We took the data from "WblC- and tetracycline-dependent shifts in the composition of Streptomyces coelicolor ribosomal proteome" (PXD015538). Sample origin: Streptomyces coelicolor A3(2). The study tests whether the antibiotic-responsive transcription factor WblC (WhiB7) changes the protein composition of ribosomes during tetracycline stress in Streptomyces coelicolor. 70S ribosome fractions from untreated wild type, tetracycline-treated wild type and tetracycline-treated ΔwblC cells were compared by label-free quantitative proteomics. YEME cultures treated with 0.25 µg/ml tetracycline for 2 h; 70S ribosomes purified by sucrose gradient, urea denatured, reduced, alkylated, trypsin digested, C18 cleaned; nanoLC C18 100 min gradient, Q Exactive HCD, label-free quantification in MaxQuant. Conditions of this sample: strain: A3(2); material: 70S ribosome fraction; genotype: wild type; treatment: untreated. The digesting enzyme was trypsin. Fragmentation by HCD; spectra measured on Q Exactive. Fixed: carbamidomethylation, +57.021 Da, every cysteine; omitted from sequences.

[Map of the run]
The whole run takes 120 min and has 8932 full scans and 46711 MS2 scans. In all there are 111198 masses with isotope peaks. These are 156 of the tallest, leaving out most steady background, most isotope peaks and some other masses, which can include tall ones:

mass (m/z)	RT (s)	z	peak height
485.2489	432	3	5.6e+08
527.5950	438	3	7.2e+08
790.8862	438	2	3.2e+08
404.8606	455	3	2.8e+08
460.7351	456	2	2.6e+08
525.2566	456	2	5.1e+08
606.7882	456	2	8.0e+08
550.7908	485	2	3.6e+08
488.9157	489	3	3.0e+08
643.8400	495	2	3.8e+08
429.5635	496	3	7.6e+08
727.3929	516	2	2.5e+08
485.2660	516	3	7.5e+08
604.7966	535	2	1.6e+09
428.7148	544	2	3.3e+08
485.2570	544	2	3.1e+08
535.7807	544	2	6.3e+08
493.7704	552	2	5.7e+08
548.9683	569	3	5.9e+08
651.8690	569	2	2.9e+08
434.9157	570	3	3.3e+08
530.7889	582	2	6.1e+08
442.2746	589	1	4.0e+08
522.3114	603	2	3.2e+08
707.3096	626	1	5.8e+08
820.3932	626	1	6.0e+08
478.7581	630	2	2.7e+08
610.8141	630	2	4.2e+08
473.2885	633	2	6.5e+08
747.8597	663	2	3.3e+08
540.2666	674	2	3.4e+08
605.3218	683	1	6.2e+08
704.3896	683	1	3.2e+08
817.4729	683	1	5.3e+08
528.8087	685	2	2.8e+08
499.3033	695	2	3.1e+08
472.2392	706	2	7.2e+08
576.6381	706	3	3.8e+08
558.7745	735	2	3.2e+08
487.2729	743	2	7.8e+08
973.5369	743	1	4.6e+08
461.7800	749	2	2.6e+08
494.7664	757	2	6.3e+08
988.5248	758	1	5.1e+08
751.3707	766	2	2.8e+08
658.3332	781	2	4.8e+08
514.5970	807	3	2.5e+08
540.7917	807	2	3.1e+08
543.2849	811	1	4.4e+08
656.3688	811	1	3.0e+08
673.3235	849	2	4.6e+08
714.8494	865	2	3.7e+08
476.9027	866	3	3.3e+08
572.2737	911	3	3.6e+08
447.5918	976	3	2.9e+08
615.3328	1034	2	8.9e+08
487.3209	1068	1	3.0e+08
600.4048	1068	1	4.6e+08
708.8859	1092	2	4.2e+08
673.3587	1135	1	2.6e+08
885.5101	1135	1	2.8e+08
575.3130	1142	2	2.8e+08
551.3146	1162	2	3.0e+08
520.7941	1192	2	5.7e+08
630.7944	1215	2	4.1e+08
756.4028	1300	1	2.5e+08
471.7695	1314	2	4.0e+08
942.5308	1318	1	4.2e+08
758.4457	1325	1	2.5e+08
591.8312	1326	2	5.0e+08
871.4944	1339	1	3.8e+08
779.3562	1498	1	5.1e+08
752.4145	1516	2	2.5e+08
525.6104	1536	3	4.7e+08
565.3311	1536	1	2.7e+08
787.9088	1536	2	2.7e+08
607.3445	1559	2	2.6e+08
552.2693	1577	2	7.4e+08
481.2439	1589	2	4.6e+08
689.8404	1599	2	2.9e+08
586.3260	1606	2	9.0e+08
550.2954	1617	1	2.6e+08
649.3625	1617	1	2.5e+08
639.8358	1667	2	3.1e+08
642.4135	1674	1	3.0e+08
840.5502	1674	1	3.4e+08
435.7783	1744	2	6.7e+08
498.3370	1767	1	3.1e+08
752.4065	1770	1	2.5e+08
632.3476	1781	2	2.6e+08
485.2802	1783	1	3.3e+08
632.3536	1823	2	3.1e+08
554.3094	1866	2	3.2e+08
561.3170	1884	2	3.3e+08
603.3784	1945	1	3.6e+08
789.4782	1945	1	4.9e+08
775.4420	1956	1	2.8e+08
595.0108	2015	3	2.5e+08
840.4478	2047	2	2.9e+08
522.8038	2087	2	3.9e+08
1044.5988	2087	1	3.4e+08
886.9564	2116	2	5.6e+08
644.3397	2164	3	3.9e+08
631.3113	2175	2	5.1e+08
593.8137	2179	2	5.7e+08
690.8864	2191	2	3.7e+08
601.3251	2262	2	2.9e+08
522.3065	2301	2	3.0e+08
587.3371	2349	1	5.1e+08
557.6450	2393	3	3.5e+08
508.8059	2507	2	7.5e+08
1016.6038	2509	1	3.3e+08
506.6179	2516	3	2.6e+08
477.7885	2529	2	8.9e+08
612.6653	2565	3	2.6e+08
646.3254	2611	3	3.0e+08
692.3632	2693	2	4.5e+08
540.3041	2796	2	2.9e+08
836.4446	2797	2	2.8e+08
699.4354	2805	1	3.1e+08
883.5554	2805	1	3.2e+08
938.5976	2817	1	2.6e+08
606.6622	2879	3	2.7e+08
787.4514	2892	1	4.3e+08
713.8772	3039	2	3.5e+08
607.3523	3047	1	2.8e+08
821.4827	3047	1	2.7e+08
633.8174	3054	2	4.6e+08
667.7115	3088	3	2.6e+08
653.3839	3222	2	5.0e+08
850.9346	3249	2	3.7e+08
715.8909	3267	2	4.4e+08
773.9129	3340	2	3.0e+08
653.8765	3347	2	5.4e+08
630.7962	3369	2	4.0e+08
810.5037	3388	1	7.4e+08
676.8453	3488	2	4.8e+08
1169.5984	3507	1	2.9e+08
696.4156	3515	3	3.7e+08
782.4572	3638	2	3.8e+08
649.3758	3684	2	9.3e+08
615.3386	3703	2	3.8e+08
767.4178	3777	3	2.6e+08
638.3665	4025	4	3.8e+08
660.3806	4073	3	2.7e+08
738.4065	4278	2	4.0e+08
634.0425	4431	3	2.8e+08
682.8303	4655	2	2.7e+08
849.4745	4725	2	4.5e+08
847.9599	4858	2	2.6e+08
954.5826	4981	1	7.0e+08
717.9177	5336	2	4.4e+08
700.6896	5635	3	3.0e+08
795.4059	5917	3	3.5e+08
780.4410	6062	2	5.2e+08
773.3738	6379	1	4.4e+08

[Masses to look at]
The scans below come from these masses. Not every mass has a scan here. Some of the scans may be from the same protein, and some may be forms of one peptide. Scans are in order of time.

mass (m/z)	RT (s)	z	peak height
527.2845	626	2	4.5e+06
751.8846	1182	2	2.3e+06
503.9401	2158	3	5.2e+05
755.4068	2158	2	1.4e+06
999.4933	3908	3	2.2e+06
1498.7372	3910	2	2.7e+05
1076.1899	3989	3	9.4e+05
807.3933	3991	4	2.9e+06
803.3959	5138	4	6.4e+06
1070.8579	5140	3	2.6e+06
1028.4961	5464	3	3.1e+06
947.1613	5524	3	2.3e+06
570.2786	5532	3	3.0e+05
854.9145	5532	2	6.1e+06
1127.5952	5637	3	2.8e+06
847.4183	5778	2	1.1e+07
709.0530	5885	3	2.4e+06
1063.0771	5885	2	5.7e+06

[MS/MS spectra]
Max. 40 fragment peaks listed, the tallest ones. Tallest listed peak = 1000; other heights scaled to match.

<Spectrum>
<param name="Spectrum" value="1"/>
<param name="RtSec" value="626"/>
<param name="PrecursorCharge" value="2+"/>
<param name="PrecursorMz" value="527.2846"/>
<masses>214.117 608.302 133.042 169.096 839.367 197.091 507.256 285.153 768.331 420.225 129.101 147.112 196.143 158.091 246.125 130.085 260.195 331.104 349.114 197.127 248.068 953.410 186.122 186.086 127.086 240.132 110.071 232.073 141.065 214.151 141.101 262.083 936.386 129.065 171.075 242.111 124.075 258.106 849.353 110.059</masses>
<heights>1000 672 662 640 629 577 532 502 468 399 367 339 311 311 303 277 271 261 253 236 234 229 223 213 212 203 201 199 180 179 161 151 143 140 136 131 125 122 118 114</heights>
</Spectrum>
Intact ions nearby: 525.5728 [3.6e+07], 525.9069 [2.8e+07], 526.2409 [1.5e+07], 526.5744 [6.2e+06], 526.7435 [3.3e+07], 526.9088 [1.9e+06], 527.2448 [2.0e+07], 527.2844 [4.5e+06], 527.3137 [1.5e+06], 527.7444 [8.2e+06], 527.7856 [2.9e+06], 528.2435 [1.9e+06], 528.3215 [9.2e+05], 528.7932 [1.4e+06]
Best match: QIATEINHK (confidence 0.60) / another sequence or form (confidence 0.40)
From: Oligopeptide-binding lipoprotein (SCO5477, O86572), if the peptide is right
Matched peaks: immonium H (110.071) | y(1)-H2O (129.101) | y(1)-NH3 (130.085) | y(1) (147.112) | a(2) (214.151)

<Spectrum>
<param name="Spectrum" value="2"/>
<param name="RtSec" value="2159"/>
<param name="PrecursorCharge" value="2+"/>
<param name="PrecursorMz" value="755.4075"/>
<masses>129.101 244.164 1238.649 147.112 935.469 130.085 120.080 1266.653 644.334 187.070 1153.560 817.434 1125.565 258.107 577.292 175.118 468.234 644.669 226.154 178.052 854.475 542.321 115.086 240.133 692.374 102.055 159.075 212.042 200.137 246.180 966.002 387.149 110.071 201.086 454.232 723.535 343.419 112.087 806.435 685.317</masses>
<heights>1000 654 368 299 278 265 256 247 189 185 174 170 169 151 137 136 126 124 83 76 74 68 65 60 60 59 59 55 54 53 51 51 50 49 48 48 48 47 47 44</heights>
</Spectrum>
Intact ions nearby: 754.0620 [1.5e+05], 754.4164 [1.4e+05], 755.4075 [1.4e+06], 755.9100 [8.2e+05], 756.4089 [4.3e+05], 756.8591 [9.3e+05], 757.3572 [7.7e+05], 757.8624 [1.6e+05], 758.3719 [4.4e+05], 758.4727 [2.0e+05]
Best match: RPAAAPQGGEFALPK (confidence 0.90)
From: DEAD-box RNA helicase (SCO3732, Q9L0X2)
Matched peaks: immonium E (102.055) | immonium R-NH3 (112.087) | immonium F (120.080) | y(1)-H2O (129.101) | y(1)-NH3 (130.085) | y(1) (147.112) | int. GE-CO (159.075) | int. GE (187.070) | y(2)-H2O (226.154) | int. PAA (240.133) | y(2) (244.164) | b(10)++ (468.234) | b(12)++ (577.292) | b(7) (692.374) | b(9) (806.435) | b(10) (935.469) | b(12) (1153.560) | y(13)-H2O (1238.649) | b(13) (1266.653)

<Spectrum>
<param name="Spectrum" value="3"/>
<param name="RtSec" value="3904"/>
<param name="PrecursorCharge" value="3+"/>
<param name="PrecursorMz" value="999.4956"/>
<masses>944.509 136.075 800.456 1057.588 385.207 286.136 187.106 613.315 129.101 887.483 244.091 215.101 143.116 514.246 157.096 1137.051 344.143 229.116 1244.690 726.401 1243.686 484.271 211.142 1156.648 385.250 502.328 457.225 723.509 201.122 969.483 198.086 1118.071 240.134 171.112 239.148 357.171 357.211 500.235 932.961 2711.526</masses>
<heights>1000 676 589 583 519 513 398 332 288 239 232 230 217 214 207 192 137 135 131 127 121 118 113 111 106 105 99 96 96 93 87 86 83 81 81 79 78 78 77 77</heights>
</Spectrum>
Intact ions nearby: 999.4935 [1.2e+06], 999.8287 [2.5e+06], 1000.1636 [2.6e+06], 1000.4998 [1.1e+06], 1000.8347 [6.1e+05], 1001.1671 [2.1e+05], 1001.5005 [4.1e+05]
Best match: VGIDVEIDQYDGSQYASVIGSPSNVQKK (confidence 0.99)
From: Oligopeptide-binding lipoprotein (SCO5477, O86572)
Matched peaks: a(2) (129.101) | immonium Y (136.075) | int. GI-CO (143.116) | b(2) (157.096) | int. GI (171.112) | int. SV (187.106) | int. ID-CO (201.122) | int. DV (215.101) | int. ID (229.116) | int. DQ (244.091) | int. GID (286.136) | int. DVE (344.143) | int. IDQ (357.171) | a(4) (357.211) | b(4) (385.207) | y(3)-H2O (385.250) | int. IDVE (457.225) | b(5) (484.271) | y(4) (502.328) | b(6) (613.315) | b(7) (726.401) | y(7) (800.456) | y(8) (887.483) | y(18)++ (932.961) | y(9) (944.509) | b(9) (969.483) | y(10) (1057.588) | y(11) (1156.648) | y(12) (1243.686) | y(12) M+1 (1244.690)

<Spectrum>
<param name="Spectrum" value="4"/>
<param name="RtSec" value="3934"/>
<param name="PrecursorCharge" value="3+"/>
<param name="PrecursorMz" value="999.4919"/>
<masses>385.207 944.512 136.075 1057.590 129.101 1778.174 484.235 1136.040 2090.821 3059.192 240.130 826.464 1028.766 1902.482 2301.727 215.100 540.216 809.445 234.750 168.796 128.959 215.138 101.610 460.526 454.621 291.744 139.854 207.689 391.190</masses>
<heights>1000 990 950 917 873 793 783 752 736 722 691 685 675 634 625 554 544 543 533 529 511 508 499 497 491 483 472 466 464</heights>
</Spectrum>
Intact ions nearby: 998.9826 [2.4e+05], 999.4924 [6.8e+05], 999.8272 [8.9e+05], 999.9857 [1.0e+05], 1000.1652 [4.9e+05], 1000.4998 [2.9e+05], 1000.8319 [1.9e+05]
The same precursor as scan 3. Shared peaks include scan 3's b(4), y(9) and y(10).
Best match: VGIDVEIDQYDGSQYASVIGSPSNVQKK (confidence 0.60) / another sequence or form (confidence 0.40)
From: Oligopeptide-binding lipoprotein (SCO5477, O86572), if the peptide is right
Matched peaks: a(2) (129.101) | immonium Y (136.075) | b(4) (385.207) | y(9) (944.512) | y(10) (1057.590) | y(21)++ (1136.040)

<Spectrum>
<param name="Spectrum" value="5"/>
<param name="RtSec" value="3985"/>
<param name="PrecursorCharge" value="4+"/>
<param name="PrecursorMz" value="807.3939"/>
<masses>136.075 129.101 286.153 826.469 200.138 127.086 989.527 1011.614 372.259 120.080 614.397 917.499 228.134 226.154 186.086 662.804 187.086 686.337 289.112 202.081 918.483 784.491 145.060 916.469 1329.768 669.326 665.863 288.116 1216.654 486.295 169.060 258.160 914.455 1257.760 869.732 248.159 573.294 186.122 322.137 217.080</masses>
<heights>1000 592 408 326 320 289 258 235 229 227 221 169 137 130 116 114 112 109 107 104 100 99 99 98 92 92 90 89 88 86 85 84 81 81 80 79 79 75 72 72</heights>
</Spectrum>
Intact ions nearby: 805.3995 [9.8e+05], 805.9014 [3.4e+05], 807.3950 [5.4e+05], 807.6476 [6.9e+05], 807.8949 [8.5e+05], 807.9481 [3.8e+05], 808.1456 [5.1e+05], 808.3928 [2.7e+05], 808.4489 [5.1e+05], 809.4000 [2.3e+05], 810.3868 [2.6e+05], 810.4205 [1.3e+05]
Best match: SSNIANVYTTDAYSGM(ox)YDFVNIGLKNPKK (confidence 0.90)
From: Oligopeptide-binding lipoprotein (SCO5477, O86572)
Matched peaks: immonium F (120.080) | y(1)-H2O (129.101) | immonium Y (136.075) | int. TDA (288.116) | b(3) (289.112) | int. AYS (322.137) | y(3) (372.259) | y(4) (486.295) | y(5) (614.397) | b(7)-NH3 (669.326) | b(7) (686.337) | y(7) (784.491) | y(9) (1011.614) | y(11) (1257.760)

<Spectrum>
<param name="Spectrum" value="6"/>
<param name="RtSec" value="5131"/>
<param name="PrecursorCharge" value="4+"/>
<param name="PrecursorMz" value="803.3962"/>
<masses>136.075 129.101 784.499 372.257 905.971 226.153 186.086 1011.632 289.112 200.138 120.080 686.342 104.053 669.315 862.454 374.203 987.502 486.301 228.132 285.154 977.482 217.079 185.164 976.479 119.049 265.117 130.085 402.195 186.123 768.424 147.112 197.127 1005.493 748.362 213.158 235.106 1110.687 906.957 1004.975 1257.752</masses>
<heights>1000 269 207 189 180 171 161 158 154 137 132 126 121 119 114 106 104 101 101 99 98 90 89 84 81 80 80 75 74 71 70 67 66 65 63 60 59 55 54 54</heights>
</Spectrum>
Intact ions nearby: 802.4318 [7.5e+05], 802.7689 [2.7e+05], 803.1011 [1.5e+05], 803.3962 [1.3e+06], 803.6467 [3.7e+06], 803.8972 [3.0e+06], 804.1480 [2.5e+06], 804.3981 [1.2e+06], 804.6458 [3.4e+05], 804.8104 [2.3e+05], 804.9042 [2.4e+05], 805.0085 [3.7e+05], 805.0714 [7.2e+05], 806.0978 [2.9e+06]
Compared with scan 5, this peptide measures about 15.99 Da lighter. The peaks in common include that scan's b(3), b(7), y(3), y(4), y(7), y(9) and y(11).
Best match: SSNIANVYTTDAYSGMYDFVNIGLKNPKK (confidence 0.99)
From: Oligopeptide-binding lipoprotein (SCO5477, O86572)
Matched peaks: immonium M (104.053) | immonium F (120.080) | y(1)-H2O (129.101) | y(1)-NH3 (130.085) | immonium Y (136.075) | y(1) (147.112) | int. AN (186.086) | int. NI-CO (200.138) | int. TD (217.079) | int. PK (226.153) | int. NI (228.132) | int. AY (235.106) | int. YT (265.117) | int. ANV (285.154) | b(3) (289.112) | y(3) (372.257) | a(4) (374.203) | b(4) (402.195) | y(4) (486.301) | b(7)-NH3 (669.315) | b(7) (686.342) | y(13)++ (768.424) | y(7) (784.499) | y(15)++ (862.454) | y(16)++ (905.971) | y(17)++ (987.502) | y(9) (1011.632) | y(10) (1110.687) | y(11) (1257.752)

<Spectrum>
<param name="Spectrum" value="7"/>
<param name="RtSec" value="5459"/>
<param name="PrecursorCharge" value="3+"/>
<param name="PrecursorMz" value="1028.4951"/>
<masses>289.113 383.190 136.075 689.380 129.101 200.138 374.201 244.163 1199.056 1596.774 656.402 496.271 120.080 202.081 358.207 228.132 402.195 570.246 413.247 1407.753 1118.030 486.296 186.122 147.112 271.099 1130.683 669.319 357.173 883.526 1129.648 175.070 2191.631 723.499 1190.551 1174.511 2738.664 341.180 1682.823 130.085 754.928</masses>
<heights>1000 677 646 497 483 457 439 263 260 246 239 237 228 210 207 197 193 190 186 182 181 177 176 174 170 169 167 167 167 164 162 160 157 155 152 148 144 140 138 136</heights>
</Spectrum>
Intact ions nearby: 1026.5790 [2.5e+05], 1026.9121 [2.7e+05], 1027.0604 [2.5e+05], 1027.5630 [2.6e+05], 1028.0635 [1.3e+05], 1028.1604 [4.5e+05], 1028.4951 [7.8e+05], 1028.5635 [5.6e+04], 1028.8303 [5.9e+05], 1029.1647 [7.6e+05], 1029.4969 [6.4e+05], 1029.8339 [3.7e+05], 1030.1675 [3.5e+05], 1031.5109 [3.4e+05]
Best match: SSNIANVYTTDAYSGMYDFVNIGLKNPK picked at isotope +1 (confidence 0.90)
From: Oligopeptide-binding lipoprotein (SCO5477, O86572)
Matched peaks: immonium F (120.080) | y(1)-H2O (129.101) | y(1)-NH3 (130.085) | immonium Y (136.075) | y(1) (147.112) | b(2) (175.070) | int. NI-CO (200.138) | int. SN (202.081) | int. NI (228.132) | y(2) (244.163) | b(3)-H2O (271.099) | b(3) (289.113) | y(3)-NH3 (341.180) | y(3) (358.207) | a(4) (374.201) | b(4) (402.195) | int. GLKN (413.247) | y(4) (486.296) | b(6)-NH3 (570.246) | y(6) (656.402) | b(7)-NH3 (669.319) | y(8) (883.526) | y(10) (1129.648) | y(21)-NH3++ (1190.551) | y(21)++ (1199.056) | y(12) (1407.753) | y(15) (1682.823)

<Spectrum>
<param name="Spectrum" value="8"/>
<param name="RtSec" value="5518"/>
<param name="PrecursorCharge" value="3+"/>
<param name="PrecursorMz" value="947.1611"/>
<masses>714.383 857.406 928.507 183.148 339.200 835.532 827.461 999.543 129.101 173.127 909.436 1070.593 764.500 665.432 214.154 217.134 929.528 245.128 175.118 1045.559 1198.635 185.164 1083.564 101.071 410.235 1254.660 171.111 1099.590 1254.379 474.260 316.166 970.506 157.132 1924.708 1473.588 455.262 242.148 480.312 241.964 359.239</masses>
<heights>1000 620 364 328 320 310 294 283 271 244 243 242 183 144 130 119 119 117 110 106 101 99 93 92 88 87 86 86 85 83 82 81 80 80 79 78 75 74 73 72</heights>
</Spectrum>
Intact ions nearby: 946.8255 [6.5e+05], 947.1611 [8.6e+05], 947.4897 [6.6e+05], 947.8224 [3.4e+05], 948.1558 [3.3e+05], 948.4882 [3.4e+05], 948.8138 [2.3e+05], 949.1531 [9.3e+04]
Best match: MLAALGDQGVTEPFPIQAATLPNSLAGR picked at isotope +1 (confidence 0.90)
From: DEAD-box RNA helicase (SCO3732, Q9L0X2)
Matched peaks: immonium Q (101.071) | int. LG (171.111) | y(1) (175.118) | int. IQ-CO (214.154) | a(2) (217.134) | int. IQ (242.148) | b(2) (245.128) | b(3) (316.166) | int. PIQ (339.200) | int. PIQA (410.235) | int. PFPI (455.262) | y(7) (714.383) | y(8) (827.461) | b(9) (857.406) | y(9) (928.507) | y(10) (999.543) | y(12) (1198.635)

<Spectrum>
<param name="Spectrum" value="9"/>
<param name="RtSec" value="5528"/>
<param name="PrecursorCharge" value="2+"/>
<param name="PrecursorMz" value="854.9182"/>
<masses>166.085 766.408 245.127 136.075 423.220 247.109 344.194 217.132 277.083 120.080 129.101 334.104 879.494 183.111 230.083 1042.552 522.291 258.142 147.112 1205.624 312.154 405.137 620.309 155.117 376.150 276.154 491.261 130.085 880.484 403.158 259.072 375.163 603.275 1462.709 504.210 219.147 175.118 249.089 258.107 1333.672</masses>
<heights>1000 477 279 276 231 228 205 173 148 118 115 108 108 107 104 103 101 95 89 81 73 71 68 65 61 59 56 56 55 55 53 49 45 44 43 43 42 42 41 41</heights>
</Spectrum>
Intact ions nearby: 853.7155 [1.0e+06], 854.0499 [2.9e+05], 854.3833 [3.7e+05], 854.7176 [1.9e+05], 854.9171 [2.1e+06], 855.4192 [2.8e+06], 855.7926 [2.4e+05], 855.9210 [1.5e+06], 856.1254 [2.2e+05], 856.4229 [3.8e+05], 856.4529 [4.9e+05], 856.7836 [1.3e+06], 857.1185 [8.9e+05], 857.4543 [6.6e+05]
Best match: VM(ox)EGAYYLPFVFEK (confidence 0.90)
From: Oligopeptide-binding lipoprotein (SCO5477, O86572)
Matched peaks: immonium F (120.080) | y(1)-H2O (129.101) | y(1)-NH3 (130.085) | immonium Y (136.075) | y(1) (147.112) | b(2)-CH4SO (183.111) | int. PF-CO (217.132) | int. PF (245.127) | b(2) (247.109) | int. M(ox)E-CO (249.089) | int. EGA (258.107) | y(2)-H2O (258.142) | int. M(ox)E-H2O (259.072) | y(2) (276.154) | int. M(ox)E (277.083) | b(3)-CH4SO (312.154) | int. M(ox)EG (334.104) | int. PFV (344.194) | b(3) (376.150) | y(3) (423.220) | int. PFVF (491.261) | b(5) (504.210) | y(4) (522.291) | b(6)-CH4SO (603.275) | y(6) (766.408) | y(7) (879.494) | y(8) (1042.552) | y(9) (1205.624) | y(11) (1333.672) | y(12) (1462.709)

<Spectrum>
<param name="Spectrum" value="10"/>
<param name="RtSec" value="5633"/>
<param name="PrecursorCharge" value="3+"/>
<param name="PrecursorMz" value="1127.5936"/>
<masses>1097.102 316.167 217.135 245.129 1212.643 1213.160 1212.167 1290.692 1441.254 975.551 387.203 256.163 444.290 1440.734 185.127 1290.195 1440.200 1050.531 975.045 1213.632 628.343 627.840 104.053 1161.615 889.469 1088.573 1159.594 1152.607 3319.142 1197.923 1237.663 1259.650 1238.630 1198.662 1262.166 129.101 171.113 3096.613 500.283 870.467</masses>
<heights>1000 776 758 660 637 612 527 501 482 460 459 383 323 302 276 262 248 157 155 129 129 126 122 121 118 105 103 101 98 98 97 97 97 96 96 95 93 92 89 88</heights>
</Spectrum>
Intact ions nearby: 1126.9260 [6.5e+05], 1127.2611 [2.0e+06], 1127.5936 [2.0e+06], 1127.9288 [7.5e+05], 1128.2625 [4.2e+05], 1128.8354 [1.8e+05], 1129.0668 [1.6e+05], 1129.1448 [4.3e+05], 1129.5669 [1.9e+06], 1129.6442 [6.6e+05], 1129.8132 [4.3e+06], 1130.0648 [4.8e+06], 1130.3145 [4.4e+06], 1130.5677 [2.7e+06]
Best match: MLAALGDQ(deam)GVTEPFPIQAATLPNSLAGRDVLGR picked at isotope +1 (confidence 0.45) / MLAALGDQGVTEPFPIQAATLPNSLAGRDVLGR picked at isotope +2 (confidence 0.40)
From: DEAD-box RNA helicase (SCO3732, Q9L0X2)
Matched peaks, assuming the first: immonium M (104.053) | int. LG (171.113) | int. LA (185.127) | a(2) (217.135) | b(2) (245.129) | int. LAA (256.163) | b(3) (316.167) | b(4) (387.203) | y(4) (444.290) | b(5) (500.283) | y(12)++ (627.840) | y(12)++ M+1 (628.343) | y(19)++ (975.045) | y(19)++ M+1 (975.551) | y(21)-NH3++ (1088.573) | y(21)++ (1097.102) | y(22)-H2O++ (1152.607) | y(22)++ (1161.615) | y(12)-NH3 (1237.663) | y(25)++ (1290.195) | y(25)++ M+1 (1290.692) | y(28)++ (1440.734)

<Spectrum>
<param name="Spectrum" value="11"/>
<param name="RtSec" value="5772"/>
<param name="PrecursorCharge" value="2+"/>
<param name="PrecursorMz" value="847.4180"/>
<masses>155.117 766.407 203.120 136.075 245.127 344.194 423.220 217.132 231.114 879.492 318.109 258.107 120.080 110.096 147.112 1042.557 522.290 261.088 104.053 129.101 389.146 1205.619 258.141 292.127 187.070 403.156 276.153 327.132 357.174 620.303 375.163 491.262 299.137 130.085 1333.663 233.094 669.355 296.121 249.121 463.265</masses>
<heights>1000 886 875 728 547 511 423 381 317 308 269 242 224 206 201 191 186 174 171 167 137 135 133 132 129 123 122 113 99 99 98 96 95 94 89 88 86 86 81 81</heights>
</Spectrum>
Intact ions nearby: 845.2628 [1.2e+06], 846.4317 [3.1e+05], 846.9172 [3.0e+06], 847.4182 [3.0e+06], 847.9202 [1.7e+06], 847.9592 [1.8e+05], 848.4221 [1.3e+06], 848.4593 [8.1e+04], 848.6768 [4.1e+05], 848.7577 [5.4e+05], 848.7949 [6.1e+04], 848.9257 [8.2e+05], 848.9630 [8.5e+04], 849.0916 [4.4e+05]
Best match: VMEGAYYLPFVFEK picked at isotope +1 (confidence 0.99)
From: Oligopeptide-binding lipoprotein (SCO5477, O86572)
Matched peaks: immonium M (104.053) | immonium F (120.080) | y(1)-H2O (129.101) | y(1)-NH3 (130.085) | immonium Y (136.075) | y(1) (147.112) | int. EG (187.070) | a(2) (203.120) | int. PF-CO (217.132) | b(2) (231.114) | int. ME-CO (233.094) | int. PF (245.127) | int. EGA (258.107) | y(2)-H2O (258.141) | int. ME (261.088) | y(2) (276.153) | int. GAY (292.127) | int. YY-CO (299.137) | int. MEG (318.109) | int. YY (327.132) | int. PFV (344.194) | int. MEGA (389.146) | y(3) (423.220) | int. PFVF (491.262) | y(4) (522.290) | int. PFVFE (620.303) | y(5) (669.355) | y(6) (766.407) | y(7) (879.492) | y(8) (1042.557) | y(9) (1205.619) | y(11) (1333.663)

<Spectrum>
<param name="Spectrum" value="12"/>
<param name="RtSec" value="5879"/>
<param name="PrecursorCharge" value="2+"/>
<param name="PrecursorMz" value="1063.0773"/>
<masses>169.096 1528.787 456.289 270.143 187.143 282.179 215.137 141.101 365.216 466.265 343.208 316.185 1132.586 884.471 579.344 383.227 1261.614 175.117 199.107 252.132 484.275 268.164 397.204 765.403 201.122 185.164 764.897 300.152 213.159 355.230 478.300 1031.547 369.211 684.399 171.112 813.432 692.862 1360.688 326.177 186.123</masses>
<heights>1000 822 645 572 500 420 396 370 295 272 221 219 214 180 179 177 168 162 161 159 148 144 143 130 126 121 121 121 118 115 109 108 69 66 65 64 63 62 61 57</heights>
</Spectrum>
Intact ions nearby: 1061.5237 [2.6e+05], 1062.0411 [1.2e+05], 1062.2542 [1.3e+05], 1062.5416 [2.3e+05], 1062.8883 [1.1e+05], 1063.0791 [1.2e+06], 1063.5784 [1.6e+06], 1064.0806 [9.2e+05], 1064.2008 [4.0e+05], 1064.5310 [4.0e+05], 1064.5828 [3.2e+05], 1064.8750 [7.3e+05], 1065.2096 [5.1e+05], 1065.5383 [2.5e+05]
Best match: TITPALPAVETFAELDLPAR (confidence 0.99)
From: DEAD-box RNA helicase (SCO3732, Q9L0X2)
Matched peaks: int. PA-CO (141.101) | int. PA (169.096) | int. AV (171.112) | y(1) (175.117) | a(2) (187.143) | int. TP (199.107) | b(2) (215.137) | int. TPA-H2O (252.132) | int. PAV (268.164) | int. TPA (270.143) | int. PAL (282.179) | int. AVE (300.152) | b(3) (316.185) | y(3)-NH3 (326.177) | y(3) (343.208) | int. ITPA (383.227) | int. PAVE (397.204) | y(4) (456.289) | b(5)-H2O (466.265) | b(5) (484.275) | b(6)-H2O (579.344) | y(6) (684.399) | y(14)++ (764.897) | y(14)++ M+1 (765.403) | y(7) (813.432) | y(8) (884.471) | y(9) (1031.547) | y(10) (1132.586) | y(11) (1261.614) | y(12) (1360.688) | y(14) (1528.787)

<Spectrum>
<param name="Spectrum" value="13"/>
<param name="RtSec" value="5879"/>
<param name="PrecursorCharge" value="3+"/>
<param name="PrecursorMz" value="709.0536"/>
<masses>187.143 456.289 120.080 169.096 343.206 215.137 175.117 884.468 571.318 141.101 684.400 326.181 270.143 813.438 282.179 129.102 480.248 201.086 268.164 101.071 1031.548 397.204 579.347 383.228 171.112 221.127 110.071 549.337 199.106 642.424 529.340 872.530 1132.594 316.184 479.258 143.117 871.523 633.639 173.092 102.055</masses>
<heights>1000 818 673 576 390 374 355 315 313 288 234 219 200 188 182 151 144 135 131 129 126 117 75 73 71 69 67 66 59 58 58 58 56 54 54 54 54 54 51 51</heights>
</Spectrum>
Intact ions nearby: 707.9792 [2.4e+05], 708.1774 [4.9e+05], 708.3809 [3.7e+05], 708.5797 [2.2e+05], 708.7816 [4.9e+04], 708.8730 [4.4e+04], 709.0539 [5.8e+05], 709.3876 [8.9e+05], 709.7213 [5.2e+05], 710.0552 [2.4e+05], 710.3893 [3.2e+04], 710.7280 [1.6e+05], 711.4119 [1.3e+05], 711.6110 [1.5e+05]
The same neutral mass as scan 12, in a different charge state and at about the same time. The peaks in common include that scan's y(1), y(3), y(4), y(6), y(7), y(8), y(9) and y(10).
Best match: TITPALPAVETFAELDLPAR (confidence 0.99)
From: DEAD-box RNA helicase (SCO3732, Q9L0X2)
Matched peaks: immonium E (102.055) | immonium F (120.080) | int. PA-CO (141.101) | int. AV-CO (143.117) | int. PA (169.096) | int. AV (171.112) | int. AE-CO (173.092) | y(1) (175.117) | a(2) (187.143) | int. TP (199.106) | int. AE (201.086) | b(2) (215.137) | int. PAV (268.164) | int. TPA (270.143) | int. PAL (282.179) | b(3) (316.184) | y(3)-NH3 (326.181) | y(3) (343.206) | int. ITPA (383.228) | int. PAVE (397.204) | y(4) (456.289) | int. PALPAV (549.337) | y(5) (571.318) | b(6)-H2O (579.347) | y(6) (684.400) | y(7) (813.438) | y(8) (884.468) | y(9) (1031.548) | y(10) (1132.594)

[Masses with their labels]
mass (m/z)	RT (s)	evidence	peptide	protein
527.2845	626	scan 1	QIATEINHK (uncertain)	Oligopeptide-binding lipoprotein (O86572), if the peptide is right
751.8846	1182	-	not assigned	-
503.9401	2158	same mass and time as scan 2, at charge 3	RPAAAPQGGEFALPK	DEAD-box RNA helicase (Q9L0X2)
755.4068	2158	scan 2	RPAAAPQGGEFALPK	DEAD-box RNA helicase (Q9L0X2)
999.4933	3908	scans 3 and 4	VGIDVEIDQYDGSQYASVIGSPSNVQKK	Oligopeptide-binding lipoprotein (O86572)
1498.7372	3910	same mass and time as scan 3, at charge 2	VGIDVEIDQYDGSQYASVIGSPSNVQKK	Oligopeptide-binding lipoprotein (O86572)
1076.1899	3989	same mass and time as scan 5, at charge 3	SSNIANVYTTDAYSGM(ox)YDFVNIGLKNPKK	Oligopeptide-binding lipoprotein (O86572)
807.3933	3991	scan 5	SSNIANVYTTDAYSGM(ox)YDFVNIGLKNPKK	Oligopeptide-binding lipoprotein (O86572)
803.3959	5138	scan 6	SSNIANVYTTDAYSGMYDFVNIGLKNPKK	Oligopeptide-binding lipoprotein (O86572)
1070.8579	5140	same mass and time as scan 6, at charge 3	SSNIANVYTTDAYSGMYDFVNIGLKNPKK	Oligopeptide-binding lipoprotein (O86572)
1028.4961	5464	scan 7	SSNIANVYTTDAYSGMYDFVNIGLKNPK picked at isotope +1	Oligopeptide-binding lipoprotein (O86572)
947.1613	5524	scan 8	MLAALGDQGVTEPFPIQAATLPNSLAGR picked at isotope +1	DEAD-box RNA helicase (Q9L0X2)
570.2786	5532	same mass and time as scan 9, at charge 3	VM(ox)EGAYYLPFVFEK	Oligopeptide-binding lipoprotein (O86572)
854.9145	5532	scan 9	VM(ox)EGAYYLPFVFEK	Oligopeptide-binding lipoprotein (O86572)
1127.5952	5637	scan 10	MLAALGDQ(deam)GVTEPFPIQAATLPNSLAGRDVLGR picked at isotope +1 (uncertain)	DEAD-box RNA helicase (Q9L0X2)
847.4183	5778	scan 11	VMEGAYYLPFVFEK picked at isotope +1	Oligopeptide-binding lipoprotein (O86572)
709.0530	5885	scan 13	TITPALPAVETFAELDLPAR	DEAD-box RNA helicase (Q9L0X2)
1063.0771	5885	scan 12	TITPALPAVETFAELDLPAR	DEAD-box RNA helicase (Q9L0X2)

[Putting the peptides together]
- Scans 2, 8, 10, 12 and 13: 4 peptides of DEAD-box RNA helicase (SCO3732, Q9L0X2). These scans cover residues 31-98 of its 528 residues.
- Scans 3, 5, 6, 7, 9 and 11: 4 peptides of Oligopeptide-binding lipoprotein (SCO5477, O86572). These scans cover residues 454-481, 553-566 and 572-600 of its 600 residues. Scans 1 and 4 may belong here too.